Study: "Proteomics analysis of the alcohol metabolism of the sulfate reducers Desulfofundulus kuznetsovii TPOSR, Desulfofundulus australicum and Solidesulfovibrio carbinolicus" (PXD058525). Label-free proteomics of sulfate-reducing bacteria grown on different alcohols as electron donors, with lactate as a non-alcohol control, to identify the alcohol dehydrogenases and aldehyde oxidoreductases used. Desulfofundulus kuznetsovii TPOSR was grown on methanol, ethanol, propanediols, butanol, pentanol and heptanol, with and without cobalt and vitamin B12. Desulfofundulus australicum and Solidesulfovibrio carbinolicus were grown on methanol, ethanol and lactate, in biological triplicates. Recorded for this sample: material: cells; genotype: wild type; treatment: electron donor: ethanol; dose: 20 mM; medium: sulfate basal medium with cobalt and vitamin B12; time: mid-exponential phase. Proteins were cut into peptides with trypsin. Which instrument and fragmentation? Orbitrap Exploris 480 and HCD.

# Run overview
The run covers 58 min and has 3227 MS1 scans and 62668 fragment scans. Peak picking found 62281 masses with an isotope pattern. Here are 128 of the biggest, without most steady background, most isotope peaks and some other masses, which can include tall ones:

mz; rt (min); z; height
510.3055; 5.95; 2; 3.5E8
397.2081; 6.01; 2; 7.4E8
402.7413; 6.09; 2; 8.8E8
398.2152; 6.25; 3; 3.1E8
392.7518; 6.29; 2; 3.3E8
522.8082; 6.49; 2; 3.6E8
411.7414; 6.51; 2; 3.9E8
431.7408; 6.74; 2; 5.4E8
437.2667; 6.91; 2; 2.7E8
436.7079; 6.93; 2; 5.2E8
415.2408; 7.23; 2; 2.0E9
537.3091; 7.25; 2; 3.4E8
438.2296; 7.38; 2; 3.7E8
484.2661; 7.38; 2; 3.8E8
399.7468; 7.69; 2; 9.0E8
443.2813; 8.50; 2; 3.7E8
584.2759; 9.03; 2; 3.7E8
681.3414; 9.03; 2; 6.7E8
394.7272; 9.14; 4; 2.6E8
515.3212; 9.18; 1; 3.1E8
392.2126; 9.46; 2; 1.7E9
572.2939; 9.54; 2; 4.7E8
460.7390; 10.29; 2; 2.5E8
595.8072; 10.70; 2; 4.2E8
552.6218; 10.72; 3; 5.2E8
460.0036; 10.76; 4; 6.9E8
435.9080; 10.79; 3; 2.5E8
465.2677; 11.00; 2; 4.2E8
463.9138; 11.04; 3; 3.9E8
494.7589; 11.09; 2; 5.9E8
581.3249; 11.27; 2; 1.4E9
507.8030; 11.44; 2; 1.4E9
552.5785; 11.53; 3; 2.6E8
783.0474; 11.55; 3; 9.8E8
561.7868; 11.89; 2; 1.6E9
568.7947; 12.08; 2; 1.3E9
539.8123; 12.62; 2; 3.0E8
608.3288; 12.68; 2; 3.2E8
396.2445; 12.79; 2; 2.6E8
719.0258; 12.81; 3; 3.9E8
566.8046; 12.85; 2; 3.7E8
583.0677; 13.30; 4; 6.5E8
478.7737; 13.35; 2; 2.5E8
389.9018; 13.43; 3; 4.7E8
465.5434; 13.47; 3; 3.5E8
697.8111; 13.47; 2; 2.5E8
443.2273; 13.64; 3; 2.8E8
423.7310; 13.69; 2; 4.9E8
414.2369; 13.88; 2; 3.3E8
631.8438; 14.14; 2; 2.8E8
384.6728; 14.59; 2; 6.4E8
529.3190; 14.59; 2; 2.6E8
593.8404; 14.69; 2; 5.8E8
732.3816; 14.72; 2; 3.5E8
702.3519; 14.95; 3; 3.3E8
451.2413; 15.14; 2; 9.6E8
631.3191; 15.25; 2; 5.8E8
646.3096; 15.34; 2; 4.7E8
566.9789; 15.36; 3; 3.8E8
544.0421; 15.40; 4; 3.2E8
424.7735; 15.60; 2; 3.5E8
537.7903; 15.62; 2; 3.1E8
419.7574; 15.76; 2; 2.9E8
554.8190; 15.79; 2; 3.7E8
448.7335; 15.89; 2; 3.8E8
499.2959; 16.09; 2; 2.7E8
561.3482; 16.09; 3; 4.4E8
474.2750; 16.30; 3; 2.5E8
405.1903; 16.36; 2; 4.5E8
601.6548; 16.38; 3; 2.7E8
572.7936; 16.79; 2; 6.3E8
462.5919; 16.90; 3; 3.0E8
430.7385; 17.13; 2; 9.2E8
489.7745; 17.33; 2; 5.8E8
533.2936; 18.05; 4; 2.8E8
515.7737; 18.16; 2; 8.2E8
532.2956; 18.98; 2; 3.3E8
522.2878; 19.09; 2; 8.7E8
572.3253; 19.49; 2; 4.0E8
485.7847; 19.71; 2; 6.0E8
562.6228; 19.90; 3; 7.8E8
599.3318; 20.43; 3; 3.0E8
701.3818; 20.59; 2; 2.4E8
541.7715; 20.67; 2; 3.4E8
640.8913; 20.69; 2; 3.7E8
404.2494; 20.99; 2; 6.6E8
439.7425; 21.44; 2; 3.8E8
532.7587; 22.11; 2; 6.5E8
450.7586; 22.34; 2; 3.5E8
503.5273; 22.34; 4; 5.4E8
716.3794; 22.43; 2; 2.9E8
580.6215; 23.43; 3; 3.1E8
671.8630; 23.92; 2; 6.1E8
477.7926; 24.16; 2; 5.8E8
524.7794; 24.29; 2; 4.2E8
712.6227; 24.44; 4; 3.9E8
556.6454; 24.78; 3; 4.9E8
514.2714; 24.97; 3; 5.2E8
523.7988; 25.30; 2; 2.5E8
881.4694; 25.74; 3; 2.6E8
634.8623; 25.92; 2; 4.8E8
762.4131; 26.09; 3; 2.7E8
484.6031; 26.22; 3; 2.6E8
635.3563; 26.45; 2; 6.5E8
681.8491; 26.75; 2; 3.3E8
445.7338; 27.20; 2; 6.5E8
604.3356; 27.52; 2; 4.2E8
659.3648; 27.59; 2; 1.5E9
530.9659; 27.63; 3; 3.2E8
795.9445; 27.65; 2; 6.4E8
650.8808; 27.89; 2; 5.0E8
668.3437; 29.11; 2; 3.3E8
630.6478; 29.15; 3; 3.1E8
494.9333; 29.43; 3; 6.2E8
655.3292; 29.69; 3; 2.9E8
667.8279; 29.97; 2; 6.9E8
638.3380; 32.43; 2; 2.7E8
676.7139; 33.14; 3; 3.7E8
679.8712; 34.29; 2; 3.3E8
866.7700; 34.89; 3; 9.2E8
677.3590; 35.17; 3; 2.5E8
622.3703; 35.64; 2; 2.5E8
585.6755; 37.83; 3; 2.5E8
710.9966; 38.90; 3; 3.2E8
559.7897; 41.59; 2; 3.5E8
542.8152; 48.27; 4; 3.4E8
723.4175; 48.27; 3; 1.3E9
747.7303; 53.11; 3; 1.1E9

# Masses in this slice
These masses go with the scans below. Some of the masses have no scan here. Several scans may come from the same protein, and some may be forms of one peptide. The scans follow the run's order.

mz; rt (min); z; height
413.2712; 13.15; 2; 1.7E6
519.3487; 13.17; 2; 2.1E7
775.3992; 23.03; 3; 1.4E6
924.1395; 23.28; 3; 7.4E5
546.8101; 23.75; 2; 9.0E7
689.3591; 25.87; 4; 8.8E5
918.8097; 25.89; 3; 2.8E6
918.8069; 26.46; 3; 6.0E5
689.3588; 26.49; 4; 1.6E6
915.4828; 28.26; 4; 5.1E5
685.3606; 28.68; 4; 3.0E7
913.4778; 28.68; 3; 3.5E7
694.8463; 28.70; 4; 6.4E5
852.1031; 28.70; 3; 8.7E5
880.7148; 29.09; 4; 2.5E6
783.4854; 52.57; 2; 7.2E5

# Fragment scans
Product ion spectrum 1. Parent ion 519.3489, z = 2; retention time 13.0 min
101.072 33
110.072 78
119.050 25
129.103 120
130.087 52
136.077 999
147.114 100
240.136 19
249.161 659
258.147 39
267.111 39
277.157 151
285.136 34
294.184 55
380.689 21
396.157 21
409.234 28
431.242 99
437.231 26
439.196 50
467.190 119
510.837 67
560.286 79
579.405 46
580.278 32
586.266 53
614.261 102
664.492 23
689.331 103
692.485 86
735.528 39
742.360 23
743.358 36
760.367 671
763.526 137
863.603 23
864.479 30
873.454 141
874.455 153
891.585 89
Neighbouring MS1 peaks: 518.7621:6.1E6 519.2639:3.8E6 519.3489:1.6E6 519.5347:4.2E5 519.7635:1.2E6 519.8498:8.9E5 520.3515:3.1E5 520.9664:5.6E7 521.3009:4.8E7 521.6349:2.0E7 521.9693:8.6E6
Annotated peaks:
y1 +K: 147.11
b5: 579.41
b6 +L: 692.49
b7 +A: 763.53
b8 +Q: 891.59
y1-H2O: 129.10
y1-NH3: 130.09
y2-NH3: 258.15
a6: 664.49
a7: 735.53
p-NH3²⁺: 510.84
imm Q: 101.07
Rank 1: VIRPILAQK (prob. 0.90)
Source protein: Pyruvate:ferredoxin oxidoreductase (nifJ, A0A4P6HK05, Solidesulfovibrio carbinolicus)

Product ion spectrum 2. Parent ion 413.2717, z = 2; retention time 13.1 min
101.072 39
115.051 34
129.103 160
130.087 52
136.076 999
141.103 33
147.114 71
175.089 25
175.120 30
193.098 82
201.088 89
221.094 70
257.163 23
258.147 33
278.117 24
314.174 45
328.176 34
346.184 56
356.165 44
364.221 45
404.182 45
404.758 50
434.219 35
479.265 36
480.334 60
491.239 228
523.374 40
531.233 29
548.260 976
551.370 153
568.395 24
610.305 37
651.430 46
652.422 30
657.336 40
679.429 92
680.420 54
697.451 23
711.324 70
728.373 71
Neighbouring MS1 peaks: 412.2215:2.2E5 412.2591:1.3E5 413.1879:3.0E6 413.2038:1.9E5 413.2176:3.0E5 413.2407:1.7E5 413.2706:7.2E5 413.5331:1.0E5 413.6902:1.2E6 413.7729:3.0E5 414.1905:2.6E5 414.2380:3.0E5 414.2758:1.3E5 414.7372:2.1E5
Annotated peaks:
y1 +K: 147.11
b4: 480.33
b5 +A: 551.37
b6 +Q: 679.43
y1-H2O: 129.10
y1-NH3: 130.09
y2-H2O: 257.16
y2-NH3: 258.15
a5: 523.37
a6: 651.43
p-NH3²⁺: 404.76
imm Q: 101.07
Rank 1: RPILAQK (prob. 0.25)
Source protein: Pyruvate:ferredoxin oxidoreductase (nifJ, A0A4P6HK05, Solidesulfovibrio carbinolicus), if the peptide is right

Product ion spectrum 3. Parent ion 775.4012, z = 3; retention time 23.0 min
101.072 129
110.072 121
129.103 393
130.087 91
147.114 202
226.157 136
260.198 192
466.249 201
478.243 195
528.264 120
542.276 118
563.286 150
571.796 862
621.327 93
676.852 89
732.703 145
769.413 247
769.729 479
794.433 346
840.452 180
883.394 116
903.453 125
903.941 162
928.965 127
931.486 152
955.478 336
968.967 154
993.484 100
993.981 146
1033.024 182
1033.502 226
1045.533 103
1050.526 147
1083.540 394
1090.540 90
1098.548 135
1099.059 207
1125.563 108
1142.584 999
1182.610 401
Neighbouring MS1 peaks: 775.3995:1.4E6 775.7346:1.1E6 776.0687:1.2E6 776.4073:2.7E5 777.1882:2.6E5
Annotated peaks:
y1 +K: 147.11
y2 +L: 260.20
y7: 794.43
y8 +H: 931.49
y8²⁺: 466.25
y9 +N: 1045.53
y10 +P: 1142.58
y10²⁺: 571.80
y11²⁺ +V: 621.33
y17²⁺: 928.97
y18²⁺ +E: 993.48
y20²⁺ +PL: 1098.55
y20³⁺: 732.70
b2 +KP: 226.16
b7: 769.41
b8 +A: 840.45
b9 +D: 955.48
b9²⁺: 478.24
b10 +Q: 1083.54
b10²⁺: 542.28
b11 +V: 1182.61
b17²⁺: 903.45
b18²⁺ +M: 968.97
y1-H2O: 129.10
y1-NH3: 130.09
y10-NH3: 1125.56
y10-NH3²⁺: 563.29
y12-NH3²⁺: 676.85
p-NH3³⁺: 769.73
imm Q: 101.07
imm H: 110.07
y18²⁺ isotope: 993.98
y20²⁺ isotope: 1099.06
Rank 1: KPLETEAADQVPNHGFAMQLK (prob. 0.99)
Source protein: Pyruvate:ferredoxin oxidoreductase (nifJ, A0A4P6HK05, Solidesulfovibrio carbinolicus)

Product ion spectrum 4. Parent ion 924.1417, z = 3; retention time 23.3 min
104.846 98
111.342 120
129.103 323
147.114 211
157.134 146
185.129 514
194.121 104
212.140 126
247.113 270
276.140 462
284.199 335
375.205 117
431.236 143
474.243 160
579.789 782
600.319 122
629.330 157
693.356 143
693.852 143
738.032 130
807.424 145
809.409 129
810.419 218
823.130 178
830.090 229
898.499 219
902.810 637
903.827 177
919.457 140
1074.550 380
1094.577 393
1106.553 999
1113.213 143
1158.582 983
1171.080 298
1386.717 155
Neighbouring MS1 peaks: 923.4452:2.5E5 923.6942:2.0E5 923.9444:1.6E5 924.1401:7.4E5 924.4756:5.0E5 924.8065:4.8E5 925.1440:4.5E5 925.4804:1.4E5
Annotated peaks:
y1 +K: 147.11
y7: 810.42
y8²⁺ +H: 474.24
y10 +PN: 1158.58
y10²⁺: 579.79
y11²⁺ +V: 629.33
y20²⁺: 1106.55
b2 +AL: 185.13
b3 +V: 284.20
b4 +M(+15.99): 431.24
b8: 898.50
b11²⁺ +TEA: 600.32
b13²⁺ +AD: 693.36
y1-H2O: 129.10
y10-CH4SO: 1094.58
y20-CH4SO²⁺: 1074.55
a2: 157.13
p-CH4SO³⁺: 902.81
VM(+15.99) internal: 247.11
M(+15.99)K internal: 276.14
VM(+15.99)K internal: 375.21
b13²⁺ isotope: 693.85
Rank 1: ALVM(+15.99)KPLETEAADQVPNHGFAM(+15.99)QLK (prob. 0.99)
Source protein: Pyruvate:ferredoxin oxidoreductase (nifJ, A0A4P6HK05, Solidesulfovibrio carbinolicus)

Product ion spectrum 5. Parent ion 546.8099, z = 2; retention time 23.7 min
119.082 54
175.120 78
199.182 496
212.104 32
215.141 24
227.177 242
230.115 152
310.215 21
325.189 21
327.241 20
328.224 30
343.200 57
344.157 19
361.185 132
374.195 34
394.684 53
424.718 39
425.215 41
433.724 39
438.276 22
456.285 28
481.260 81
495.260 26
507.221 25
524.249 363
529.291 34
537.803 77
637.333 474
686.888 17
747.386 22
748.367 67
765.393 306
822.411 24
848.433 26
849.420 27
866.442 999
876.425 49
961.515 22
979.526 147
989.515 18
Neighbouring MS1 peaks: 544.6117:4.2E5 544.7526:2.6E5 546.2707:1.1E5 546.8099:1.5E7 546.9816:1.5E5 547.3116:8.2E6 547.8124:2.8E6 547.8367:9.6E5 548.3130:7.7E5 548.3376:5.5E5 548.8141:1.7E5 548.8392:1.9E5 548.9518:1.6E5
Annotated peaks:
y1 +R: 175.12
y3 +GE: 361.19
y4 +Y: 524.25
y5 +L: 637.33
y6 +Q: 765.39
y7 +T: 866.44
y7²⁺: 433.72
y8 +L: 979.53
b2 +LL: 227.18
b3 +T: 328.22
b4 +Q: 456.29
y3-NH3: 344.16
y4-NH3: 507.22
y6-H2O: 747.39
y6-NH3: 748.37
y6-H2O²⁺: 374.20
y7-H2O: 848.43
y7-NH3: 849.42
y7-H2O²⁺: 424.72
y7-NH3²⁺: 425.22
y8-H2O: 961.52
y8-H2O²⁺: 481.26
b3-H2O: 310.22
b4-H2O: 438.28
a2: 199.18
p-H2O²⁺: 537.80
TQ-H2O internal: 212.10
LT internal: 215.14
TQ internal: 230.12
LTQ-H2O internal: 325.19
LTQ internal: 343.20
Rank 1: LLTQLYGER (prob. 0.99)
Source protein: Pyruvate:ferredoxin oxidoreductase (nifJ, A0A4P6HK05, Solidesulfovibrio carbinolicus)

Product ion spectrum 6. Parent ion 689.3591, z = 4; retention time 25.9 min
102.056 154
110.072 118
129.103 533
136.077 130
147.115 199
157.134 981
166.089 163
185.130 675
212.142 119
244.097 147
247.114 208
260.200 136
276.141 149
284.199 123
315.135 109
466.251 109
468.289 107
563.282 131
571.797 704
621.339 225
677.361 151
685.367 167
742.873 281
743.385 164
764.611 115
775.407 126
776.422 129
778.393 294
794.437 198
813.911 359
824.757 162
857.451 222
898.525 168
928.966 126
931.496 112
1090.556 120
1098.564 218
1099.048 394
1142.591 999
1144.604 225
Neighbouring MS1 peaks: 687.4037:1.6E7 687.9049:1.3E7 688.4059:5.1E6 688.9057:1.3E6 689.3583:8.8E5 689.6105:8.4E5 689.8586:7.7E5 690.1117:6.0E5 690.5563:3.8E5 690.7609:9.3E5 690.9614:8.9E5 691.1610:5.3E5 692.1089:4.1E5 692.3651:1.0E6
Relative to scan 4, this peptide measures about 16.00 Da lighter. The peaks in common include that scan's b2, b3 and y1. Moved by the same mass, divided by the ion's charge: that scan's y7 to 794.44, y8²⁺ to 466.25, y10 to 1142.59, y10²⁺ to 571.80, y11²⁺ to 621.34.
Annotated peaks:
y1 +K: 147.12
y2 +L: 260.20
y7: 794.44
y8 +H: 931.50
y8²⁺: 466.25
y10 +PN: 1142.59
y10²⁺: 571.80
y11²⁺ +V: 621.34
y12²⁺ +Q: 685.37
y13²⁺ +D: 742.87
y14²⁺ +A: 778.39
y15²⁺ +A: 813.91
y17²⁺ +TE: 928.97
y20²⁺ +PLE: 1098.56
y21³⁺ +K: 775.41
y23³⁺ +VM(+15.99): 857.45
b2 +AL: 185.13
b3 +V: 284.20
b8: 898.53
y1-H2O: 129.10
y10-NH3²⁺: 563.28
a2: 157.13
DQ internal: 244.10
VM(+15.99) internal: 247.11
M(+15.99)K internal: 276.14
ADQ internal: 315.14
KPLE internal: 468.29
imm E: 102.06
imm H: 110.07
Rank 1: ALVM(+15.99)KPLETEAADQVPNHGFAMQLK (prob. 0.99)
Source protein: Pyruvate:ferredoxin oxidoreductase (nifJ, A0A4P6HK05, Solidesulfovibrio carbinolicus)

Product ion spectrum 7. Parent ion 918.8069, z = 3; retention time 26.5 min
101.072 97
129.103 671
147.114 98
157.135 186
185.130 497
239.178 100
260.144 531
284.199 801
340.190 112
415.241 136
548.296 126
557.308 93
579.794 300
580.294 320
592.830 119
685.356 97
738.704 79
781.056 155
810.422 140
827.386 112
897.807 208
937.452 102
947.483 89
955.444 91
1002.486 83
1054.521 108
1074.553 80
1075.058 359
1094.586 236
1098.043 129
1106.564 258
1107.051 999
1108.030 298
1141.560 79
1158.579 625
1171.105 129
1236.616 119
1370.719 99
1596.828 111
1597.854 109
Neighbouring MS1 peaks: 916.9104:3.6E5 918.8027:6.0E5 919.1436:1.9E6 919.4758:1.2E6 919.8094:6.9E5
The same neutral mass as scan 6, at another charge. A modification may sit on another residue here, which would move the fragments between the two sites. Shared peaks include that scan's b2, b3 and y1.
Annotated peaks:
y1 +K: 147.11
y7: 810.42
y8 +H: 947.48
y10 +PN: 1158.58
y10²⁺: 579.79
b2 +AL: 185.13
b3 +V: 284.20
b4 +M: 415.24
b13²⁺: 685.36
b15 +QV: 1596.83
y1-H2O: 129.10
y10-CH4SO: 1094.59
y10-NH3: 1141.56
y20-NH3²⁺: 1098.04
b10-NH3²⁺: 548.30
a2: 157.14
MK internal: 260.14
PLE internal: 340.19
imm Q: 101.07
y10²⁺ isotope: 580.29
Rank 1: ALVMKPLETEAADQVPNHGFAM(+15.99)QLK (prob. 0.90)
Source protein: Pyruvate:ferredoxin oxidoreductase (nifJ, A0A4P6HK05, Solidesulfovibrio carbinolicus)

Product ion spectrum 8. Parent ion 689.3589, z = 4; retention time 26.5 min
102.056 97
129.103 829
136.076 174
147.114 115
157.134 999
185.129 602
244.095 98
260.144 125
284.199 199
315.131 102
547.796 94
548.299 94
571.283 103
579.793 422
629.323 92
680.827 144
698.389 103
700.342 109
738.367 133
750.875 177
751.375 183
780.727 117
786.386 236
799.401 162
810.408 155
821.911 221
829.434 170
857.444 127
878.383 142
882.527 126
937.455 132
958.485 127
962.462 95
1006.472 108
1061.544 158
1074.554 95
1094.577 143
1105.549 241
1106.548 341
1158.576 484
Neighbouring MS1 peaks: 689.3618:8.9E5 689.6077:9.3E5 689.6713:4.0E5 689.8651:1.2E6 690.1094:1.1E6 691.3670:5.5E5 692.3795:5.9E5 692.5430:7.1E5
Same precursor as scan 6. A modification may sit on another residue here, which would move the fragments between the two sites. The peaks in common include scan 6's b2, b3, y1 and y23³⁺.
Annotated peaks:
y1 +K: 147.11
y7: 810.41
y9 +NH: 1061.54
y10 +P: 1158.58
y10²⁺: 579.79
y11²⁺ +V: 629.32
y13²⁺ +DQ: 750.88
y14²⁺ +A: 786.39
y15²⁺ +A: 821.91
y20²⁺: 1106.55
y21³⁺ +K: 780.73
y23³⁺ +VM: 857.44
b2 +AL: 185.13
b3 +V: 284.20
b8: 882.53
y1-H2O: 129.10
y10-NH3²⁺: 571.28
b10-H2O: 1094.58
b10-H2O²⁺: 547.80
b10-NH3²⁺: 548.30
a2: 157.13
DQ internal: 244.10
MK internal: 260.14
ADQ internal: 315.13
imm E: 102.06
y13²⁺ isotope: 751.38
Rank 1: ALVMKPLETEAADQVPNHGFAM(+15.99)QLK (prob. 0.99)
Source protein: Pyruvate:ferredoxin oxidoreductase (nifJ, A0A4P6HK05, Solidesulfovibrio carbinolicus)

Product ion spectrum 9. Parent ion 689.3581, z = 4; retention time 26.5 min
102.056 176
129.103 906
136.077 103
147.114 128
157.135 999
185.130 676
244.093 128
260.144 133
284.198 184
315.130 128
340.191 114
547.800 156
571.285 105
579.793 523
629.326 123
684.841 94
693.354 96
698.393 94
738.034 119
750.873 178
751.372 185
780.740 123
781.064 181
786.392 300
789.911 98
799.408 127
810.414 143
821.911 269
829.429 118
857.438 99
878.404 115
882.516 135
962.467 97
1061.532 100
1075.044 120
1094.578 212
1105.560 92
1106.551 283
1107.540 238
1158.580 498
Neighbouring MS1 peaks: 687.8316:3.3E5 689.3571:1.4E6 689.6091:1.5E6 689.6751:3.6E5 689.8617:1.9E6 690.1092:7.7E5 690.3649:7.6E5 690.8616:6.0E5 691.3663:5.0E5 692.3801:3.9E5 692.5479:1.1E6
The same precursor as scan 8 and at about the same time. Recurring here: that scan's y10²⁺, y11²⁺, y13²⁺, y14²⁺, y15²⁺, y20²⁺, y21³⁺ and y23³⁺.
Annotated peaks:
y1 +K: 147.11
y7: 810.41
y9 +NH: 1061.53
y10 +P: 1158.58
y10²⁺: 579.79
y11²⁺ +V: 629.33
y12²⁺ +Q: 693.35
y13²⁺ +D: 750.87
y14²⁺ +A: 786.39
y15²⁺ +A: 821.91
y20²⁺: 1106.55
y20³⁺: 738.03
y21³⁺ +K: 780.74
y23³⁺ +VM: 857.44
b2 +AL: 185.13
b3 +V: 284.20
b8: 882.52
b20²⁺: 1075.04
y1-H2O: 129.10
y10-CH4SO: 1094.58
y10-NH3²⁺: 571.29
y12-NH3²⁺: 684.84
b10-H2O²⁺: 547.80
b15-H2O²⁺: 789.91
a2: 157.14
DQ internal: 244.09
MK internal: 260.14
ADQ internal: 315.13
PLE internal: 340.19
imm E: 102.06
y13²⁺ isotope: 751.37
Rank 1: ALVMKPLETEAADQVPNHGFAM(+15.99)QLK (prob. 0.99)
Source protein: Pyruvate:ferredoxin oxidoreductase (nifJ, A0A4P6HK05, Solidesulfovibrio carbinolicus)

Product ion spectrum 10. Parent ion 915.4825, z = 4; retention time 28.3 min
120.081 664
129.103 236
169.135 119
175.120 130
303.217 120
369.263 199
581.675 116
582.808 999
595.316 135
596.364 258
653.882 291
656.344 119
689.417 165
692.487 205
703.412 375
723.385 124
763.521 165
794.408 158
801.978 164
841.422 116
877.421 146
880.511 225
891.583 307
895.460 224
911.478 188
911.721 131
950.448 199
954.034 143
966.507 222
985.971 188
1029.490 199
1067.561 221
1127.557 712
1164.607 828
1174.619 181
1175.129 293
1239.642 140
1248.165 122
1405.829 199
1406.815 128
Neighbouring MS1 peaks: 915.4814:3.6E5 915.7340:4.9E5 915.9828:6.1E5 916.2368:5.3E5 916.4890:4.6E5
Relative to scan 1, the neutral mass is about 2621.22 Da heavier. Recurring here: that scan's b6, b7 and b8.
Annotated peaks:
y1 +R: 175.12
y2 +K: 303.22
y4 +YE: 595.32
y5 +Q: 723.39
y6 +A: 794.41
y7 +T: 895.46
y8 +A: 966.51
y9 +T: 1067.56
y10 +P: 1164.61
y10²⁺: 582.81
y11²⁺ +F: 656.34
y17²⁺: 950.45
y18²⁺ +A: 985.97
y19²⁺ +S: 1029.49
y21²⁺ +PV: 1127.56
b3 +VIR: 369.26
b6 +PIL: 692.49
b7 +A: 763.52
b8 +Q: 891.58
b11²⁺ +KGD: 596.36
b12²⁺ +D: 653.88
b13 +V: 1405.83
b13²⁺: 703.41
b17²⁺: 880.51
b18²⁺ +F: 954.03
b23²⁺: 1174.62
b24²⁺ +F: 1248.17
b24-NH3²⁺: 1239.64
imm F: 120.08
b23²⁺ isotope: 1175.13
Rank 1: VIRPILAQKGDDVPVSAFAEN(-17.03)GSFPTATAQYEKR (prob. 0.70)
Source protein: Pyruvate:ferredoxin oxidoreductase (nifJ, A0A4P6HK05, Solidesulfovibrio carbinolicus), if the peptide is right

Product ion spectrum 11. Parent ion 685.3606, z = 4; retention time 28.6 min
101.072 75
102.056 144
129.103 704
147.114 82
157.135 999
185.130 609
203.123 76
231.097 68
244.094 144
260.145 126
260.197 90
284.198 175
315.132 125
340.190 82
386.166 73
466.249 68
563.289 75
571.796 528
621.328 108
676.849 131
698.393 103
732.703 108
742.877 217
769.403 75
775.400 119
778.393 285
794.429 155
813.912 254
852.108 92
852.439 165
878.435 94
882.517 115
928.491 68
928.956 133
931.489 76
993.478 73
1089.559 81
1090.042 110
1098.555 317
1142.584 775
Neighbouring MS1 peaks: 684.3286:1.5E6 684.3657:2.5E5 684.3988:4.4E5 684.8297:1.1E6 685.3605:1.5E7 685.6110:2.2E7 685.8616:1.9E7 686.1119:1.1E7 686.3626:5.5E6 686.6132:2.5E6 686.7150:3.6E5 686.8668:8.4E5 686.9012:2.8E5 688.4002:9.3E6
Compared with scan 7, this peptide measures about 15.99 Da lighter. The peaks in common include that scan's b2, b3 and y1. Moved by the same mass, divided by the ion's charge: that scan's y7 to 794.43, y8 to 931.49, y10 to 1142.58, y10²⁺ to 571.80.
Annotated peaks:
y1 +K: 147.11
y2 +L: 260.20
y7: 794.43
y8 +H: 931.49
y8²⁺: 466.25
y10 +PN: 1142.58
y10²⁺: 571.80
y11²⁺ +V: 621.33
y13²⁺ +DQ: 742.88
y14²⁺ +A: 778.39
y15²⁺ +A: 813.91
y16²⁺ +E: 878.44
y17²⁺ +T: 928.96
y18²⁺ +E: 993.48
y20²⁺ +PL: 1098.56
y20³⁺: 732.70
y21³⁺ +K: 775.40
y23³⁺ +VM: 852.11
b2 +AL: 185.13
b3 +V: 284.20
b8: 882.52
y1-H2O: 129.10
y20-NH3²⁺: 1090.04
b13-NH3²⁺: 676.85
a2: 157.14
ET internal: 231.10
DQ internal: 244.09
MK internal: 260.15
ADQ internal: 315.13
PLE internal: 340.19
imm Q: 101.07
imm E: 102.06
y23³⁺ isotope: 852.44
Rank 1: ALVMKPLETEAADQVPNHGFAMQLK (prob. 0.99)
Source protein: Pyruvate:ferredoxin oxidoreductase (nifJ, A0A4P6HK05, Solidesulfovibrio carbinolicus)

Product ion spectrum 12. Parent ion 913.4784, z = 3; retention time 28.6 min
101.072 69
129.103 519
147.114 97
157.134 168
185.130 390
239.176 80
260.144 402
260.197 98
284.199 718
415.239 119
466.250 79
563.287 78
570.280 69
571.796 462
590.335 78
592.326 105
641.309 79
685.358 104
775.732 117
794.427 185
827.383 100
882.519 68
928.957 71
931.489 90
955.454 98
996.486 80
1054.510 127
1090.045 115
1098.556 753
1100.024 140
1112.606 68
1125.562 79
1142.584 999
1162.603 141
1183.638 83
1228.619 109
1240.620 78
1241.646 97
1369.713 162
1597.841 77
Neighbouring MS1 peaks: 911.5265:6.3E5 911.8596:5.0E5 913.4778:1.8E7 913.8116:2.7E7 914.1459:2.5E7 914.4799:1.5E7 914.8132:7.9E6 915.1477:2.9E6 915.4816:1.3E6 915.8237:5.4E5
The same neutral mass as scan 11, at another charge and at about the same time. Recurring here: scan 11's y2, y7, y8, y8²⁺, y10, y10²⁺, y17²⁺ and y20²⁺.
Annotated peaks:
y1 +K: 147.11
y2 +L: 260.20
y5 +AMQ: 590.34
y7 +GF: 794.43
y8 +H: 931.49
y8²⁺: 466.25
y10 +PN: 1142.58
y10²⁺: 571.80
y11 +V: 1241.65
y17²⁺: 928.96
y20²⁺ +PLE: 1098.56
y21²⁺ +K: 1162.60
b2 +AL: 185.13
b3 +V: 284.20
b4 +M: 415.24
b8: 882.52
b10 +TE: 1112.61
b11 +A: 1183.64
b11²⁺: 592.33
b13 +AD: 1369.71
b13²⁺: 685.36
y1-H2O: 129.10
y10-NH3: 1125.56
y10-NH3²⁺: 563.29
y20-NH3²⁺: 1090.05
a2: 157.13
MK internal: 260.14
PLETE internal: 570.28
imm Q: 101.07
Rank 1: ALVMKPLETEAADQVPNHGFAMQLK (prob. 0.99)
Source protein: Pyruvate:ferredoxin oxidoreductase (nifJ, A0A4P6HK05, Solidesulfovibrio carbinolicus)

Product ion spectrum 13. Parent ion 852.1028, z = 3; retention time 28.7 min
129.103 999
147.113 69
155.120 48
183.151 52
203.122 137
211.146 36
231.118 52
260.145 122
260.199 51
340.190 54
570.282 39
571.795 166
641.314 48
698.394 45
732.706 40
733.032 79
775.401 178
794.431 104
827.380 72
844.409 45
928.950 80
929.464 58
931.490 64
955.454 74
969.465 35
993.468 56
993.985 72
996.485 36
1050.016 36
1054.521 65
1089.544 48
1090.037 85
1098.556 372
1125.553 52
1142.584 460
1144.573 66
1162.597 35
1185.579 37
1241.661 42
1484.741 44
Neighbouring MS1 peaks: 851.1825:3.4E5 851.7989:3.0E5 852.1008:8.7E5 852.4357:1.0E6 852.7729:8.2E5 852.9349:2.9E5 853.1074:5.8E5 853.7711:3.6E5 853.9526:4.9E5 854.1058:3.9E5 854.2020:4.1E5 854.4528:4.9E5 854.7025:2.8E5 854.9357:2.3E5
Compared with scan 11, the neutral mass is about 184.13 Da lighter. The two peak together, so the shorter may have broken off the longer in the ion source. Recurring here: scan 11's y8, y10, y10²⁺, y17²⁺, y18²⁺, y20²⁺, y20³⁺ and y21³⁺. Shifted by that mass: that scan's b8 to 698.39 (b6 here).
Annotated peaks:
y1 +K: 147.11
y2 +L: 260.20
y7: 794.43
y8 +H: 931.49
y10 +PN: 1142.58
y10²⁺: 571.80
y11 +V: 1241.66
y13 +DQ: 1484.74
y17²⁺: 928.95
y18²⁺ +E: 993.47
y19²⁺ +L: 1050.02
y20²⁺ +P: 1098.56
y20³⁺: 732.71
y21²⁺ +K: 1162.60
y21³⁺: 775.40
b2 +VM: 231.12
b6: 698.39
b11: 1185.58
y1-H2O: 129.10
y10-NH3: 1125.55
y20-H2O²⁺: 1089.54
y20-NH3²⁺: 1090.04
a2: 203.12
PL-CO internal: 183.15
PL internal: 211.15
MK internal: 260.15
PLE internal: 340.19
PLETE internal: 570.28
PLETEA internal: 641.31
Rank 1: VMKPLETEAADQVPNHGFAMQLK (prob. 0.99)
Source protein: Pyruvate:ferredoxin oxidoreductase (nifJ, A0A4P6HK05, Solidesulfovibrio carbinolicus)

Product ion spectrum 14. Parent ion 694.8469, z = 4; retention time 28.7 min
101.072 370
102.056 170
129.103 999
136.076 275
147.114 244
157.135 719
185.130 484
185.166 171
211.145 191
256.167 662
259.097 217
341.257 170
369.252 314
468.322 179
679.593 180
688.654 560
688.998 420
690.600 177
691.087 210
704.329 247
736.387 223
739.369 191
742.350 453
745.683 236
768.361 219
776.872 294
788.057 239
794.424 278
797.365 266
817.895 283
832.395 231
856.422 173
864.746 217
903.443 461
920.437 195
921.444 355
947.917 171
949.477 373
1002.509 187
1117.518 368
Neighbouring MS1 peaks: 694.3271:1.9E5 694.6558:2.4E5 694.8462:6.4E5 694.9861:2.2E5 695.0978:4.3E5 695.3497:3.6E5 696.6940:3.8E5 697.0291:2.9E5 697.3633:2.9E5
Annotated peaks:
y1 +K: 147.11
y7: 794.42
y14²⁺: 797.37
y17²⁺ +TEA: 947.92
y20²⁺ +PLE: 1117.52
y21³⁺ +K: 788.06
y23³⁺ +VM: 864.75
b2 +AL: 185.13
b13²⁺: 704.33
b14²⁺ +Q: 768.36
b15²⁺ +V: 817.90
y1-H2O: 129.10
a2: 157.14
imm Q: 101.07
imm E: 102.06
Rank 1: ALVMKPLETEAADQVPNHGFAMQLK and a calcium ion in place of two protons (+37.947 Da), position not fixed by the fragments (prob. 0.40)
Source protein: Pyruvate:ferredoxin oxidoreductase (nifJ, A0A4P6HK05, Solidesulfovibrio carbinolicus), if the peptide is right

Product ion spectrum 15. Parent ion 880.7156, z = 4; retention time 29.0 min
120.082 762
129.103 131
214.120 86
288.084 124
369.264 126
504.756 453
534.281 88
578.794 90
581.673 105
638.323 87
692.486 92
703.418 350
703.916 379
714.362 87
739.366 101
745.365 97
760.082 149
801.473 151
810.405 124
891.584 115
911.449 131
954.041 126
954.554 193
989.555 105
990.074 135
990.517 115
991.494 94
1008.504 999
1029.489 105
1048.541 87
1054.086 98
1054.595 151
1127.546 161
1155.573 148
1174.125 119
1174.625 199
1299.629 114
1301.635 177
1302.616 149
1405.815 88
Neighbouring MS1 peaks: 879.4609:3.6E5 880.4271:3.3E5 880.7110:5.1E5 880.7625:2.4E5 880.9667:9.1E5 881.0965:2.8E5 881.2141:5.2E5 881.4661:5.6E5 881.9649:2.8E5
Annotated peaks:
y5: 638.32
y6 +T: 739.37
y7 +A: 810.41
y8 +T: 911.45
y9 +P: 1008.50
y9²⁺: 504.76
y10 +F: 1155.57
y12 +GS: 1299.63
b3 +VIR: 369.26
b6 +PIL: 692.49
b8 +AQ: 891.58
b13: 1405.82
b13²⁺: 703.42
b15²⁺ +PV: 801.47
b18²⁺ +SAF: 954.04
b19²⁺ +A: 989.56
b20²⁺ +E: 1054.09
b22³⁺ +NG: 760.08
y1-H2O: 129.10
b23-H2O²⁺: 1174.13
b23-NH3²⁺: 1174.63
GDD internal: 288.08
imm F: 120.08
b13²⁺ isotope: 703.92
b20²⁺ isotope: 1054.60
Rank 1: VIRPILAQKGDDVPVSAFAENGSFPTATAQYEK (prob. 0.99)
Source protein: Pyruvate:ferredoxin oxidoreductase (nifJ, A0A4P6HK05, Solidesulfovibrio carbinolicus)

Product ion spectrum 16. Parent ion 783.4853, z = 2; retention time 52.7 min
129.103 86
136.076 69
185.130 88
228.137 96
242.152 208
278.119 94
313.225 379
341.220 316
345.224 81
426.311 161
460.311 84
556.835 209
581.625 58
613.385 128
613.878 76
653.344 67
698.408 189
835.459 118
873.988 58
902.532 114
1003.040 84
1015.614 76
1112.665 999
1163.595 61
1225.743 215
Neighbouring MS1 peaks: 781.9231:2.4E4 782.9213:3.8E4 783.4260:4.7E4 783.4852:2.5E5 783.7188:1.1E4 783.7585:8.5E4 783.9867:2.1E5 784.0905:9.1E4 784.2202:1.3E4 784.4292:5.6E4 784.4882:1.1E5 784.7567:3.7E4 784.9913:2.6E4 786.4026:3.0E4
Annotated peaks:
y4: 460.31
y8: 902.53
y9 +I: 1015.61
y10 +P: 1112.67
y10²⁺: 556.84
y11 +L: 1225.74
y11²⁺: 613.39
b2 +LA: 185.13
b3 +G: 242.15
b4 +V: 341.22
y1-H2O: 129.10
a4: 313.23
AGV internal: 228.14
Rank 1: LAGVLPIEEAISLLK (prob. 0.99)
Source protein: Pyruvate:ferredoxin oxidoreductase (nifJ, A0A4P6HK05, Solidesulfovibrio carbinolicus)

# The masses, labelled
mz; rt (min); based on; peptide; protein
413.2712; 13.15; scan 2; RPILAQK (only a guess); nifJ, if the peptide is right
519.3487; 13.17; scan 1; VIRPILAQK; nifJ
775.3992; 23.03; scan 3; KPLETEAADQVPNHGFAMQLK; nifJ
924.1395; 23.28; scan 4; ALVM(+15.99)KPLETEAADQVPNHGFAM(+15.99)QLK; nifJ
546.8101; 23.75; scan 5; LLTQLYGER; nifJ
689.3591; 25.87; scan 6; ALVM(+15.99)KPLETEAADQVPNHGFAMQLK; nifJ
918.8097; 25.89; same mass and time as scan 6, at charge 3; ALVM(+15.99)KPLETEAADQVPNHGFAMQLK; nifJ
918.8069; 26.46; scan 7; ALVMKPLETEAADQVPNHGFAM(+15.99)QLK; nifJ
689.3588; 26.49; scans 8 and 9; ALVMKPLETEAADQVPNHGFAM(+15.99)QLK; nifJ
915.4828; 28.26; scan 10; VIRPILAQKGDDVPVSAFAEN(-17.03)GSFPTATAQYEKR (uncertain); nifJ, if the peptide is right
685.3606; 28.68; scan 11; ALVMKPLETEAADQVPNHGFAMQLK; nifJ
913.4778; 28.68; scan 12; ALVMKPLETEAADQVPNHGFAMQLK; nifJ
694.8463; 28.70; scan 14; ALVMKPLETEAADQVPNHGFAMQLK with a calcium ion in place of two protons (+37.947 Da) (unlocalised) (only a guess); nifJ, if the peptide is right
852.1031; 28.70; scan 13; VMKPLETEAADQVPNHGFAMQLK; nifJ
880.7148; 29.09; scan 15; VIRPILAQKGDDVPVSAFAENGSFPTATAQYEK; nifJ
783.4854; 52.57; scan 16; LAGVLPIEEAISLLK; nifJ

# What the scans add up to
- Scans 1, 3, 4, 5, 6, 7, 8, 9, 11, 12, 13, 15 and 16: 7 peptides of Pyruvate:ferredoxin oxidoreductase (nifJ, A0A4P6HK05, Solidesulfovibrio carbinolicus). These scans cover residues 570-584, 642-674, 761-785 and 823-831 of its 1213 residues. Scans 2, 10 and 14 may belong here too.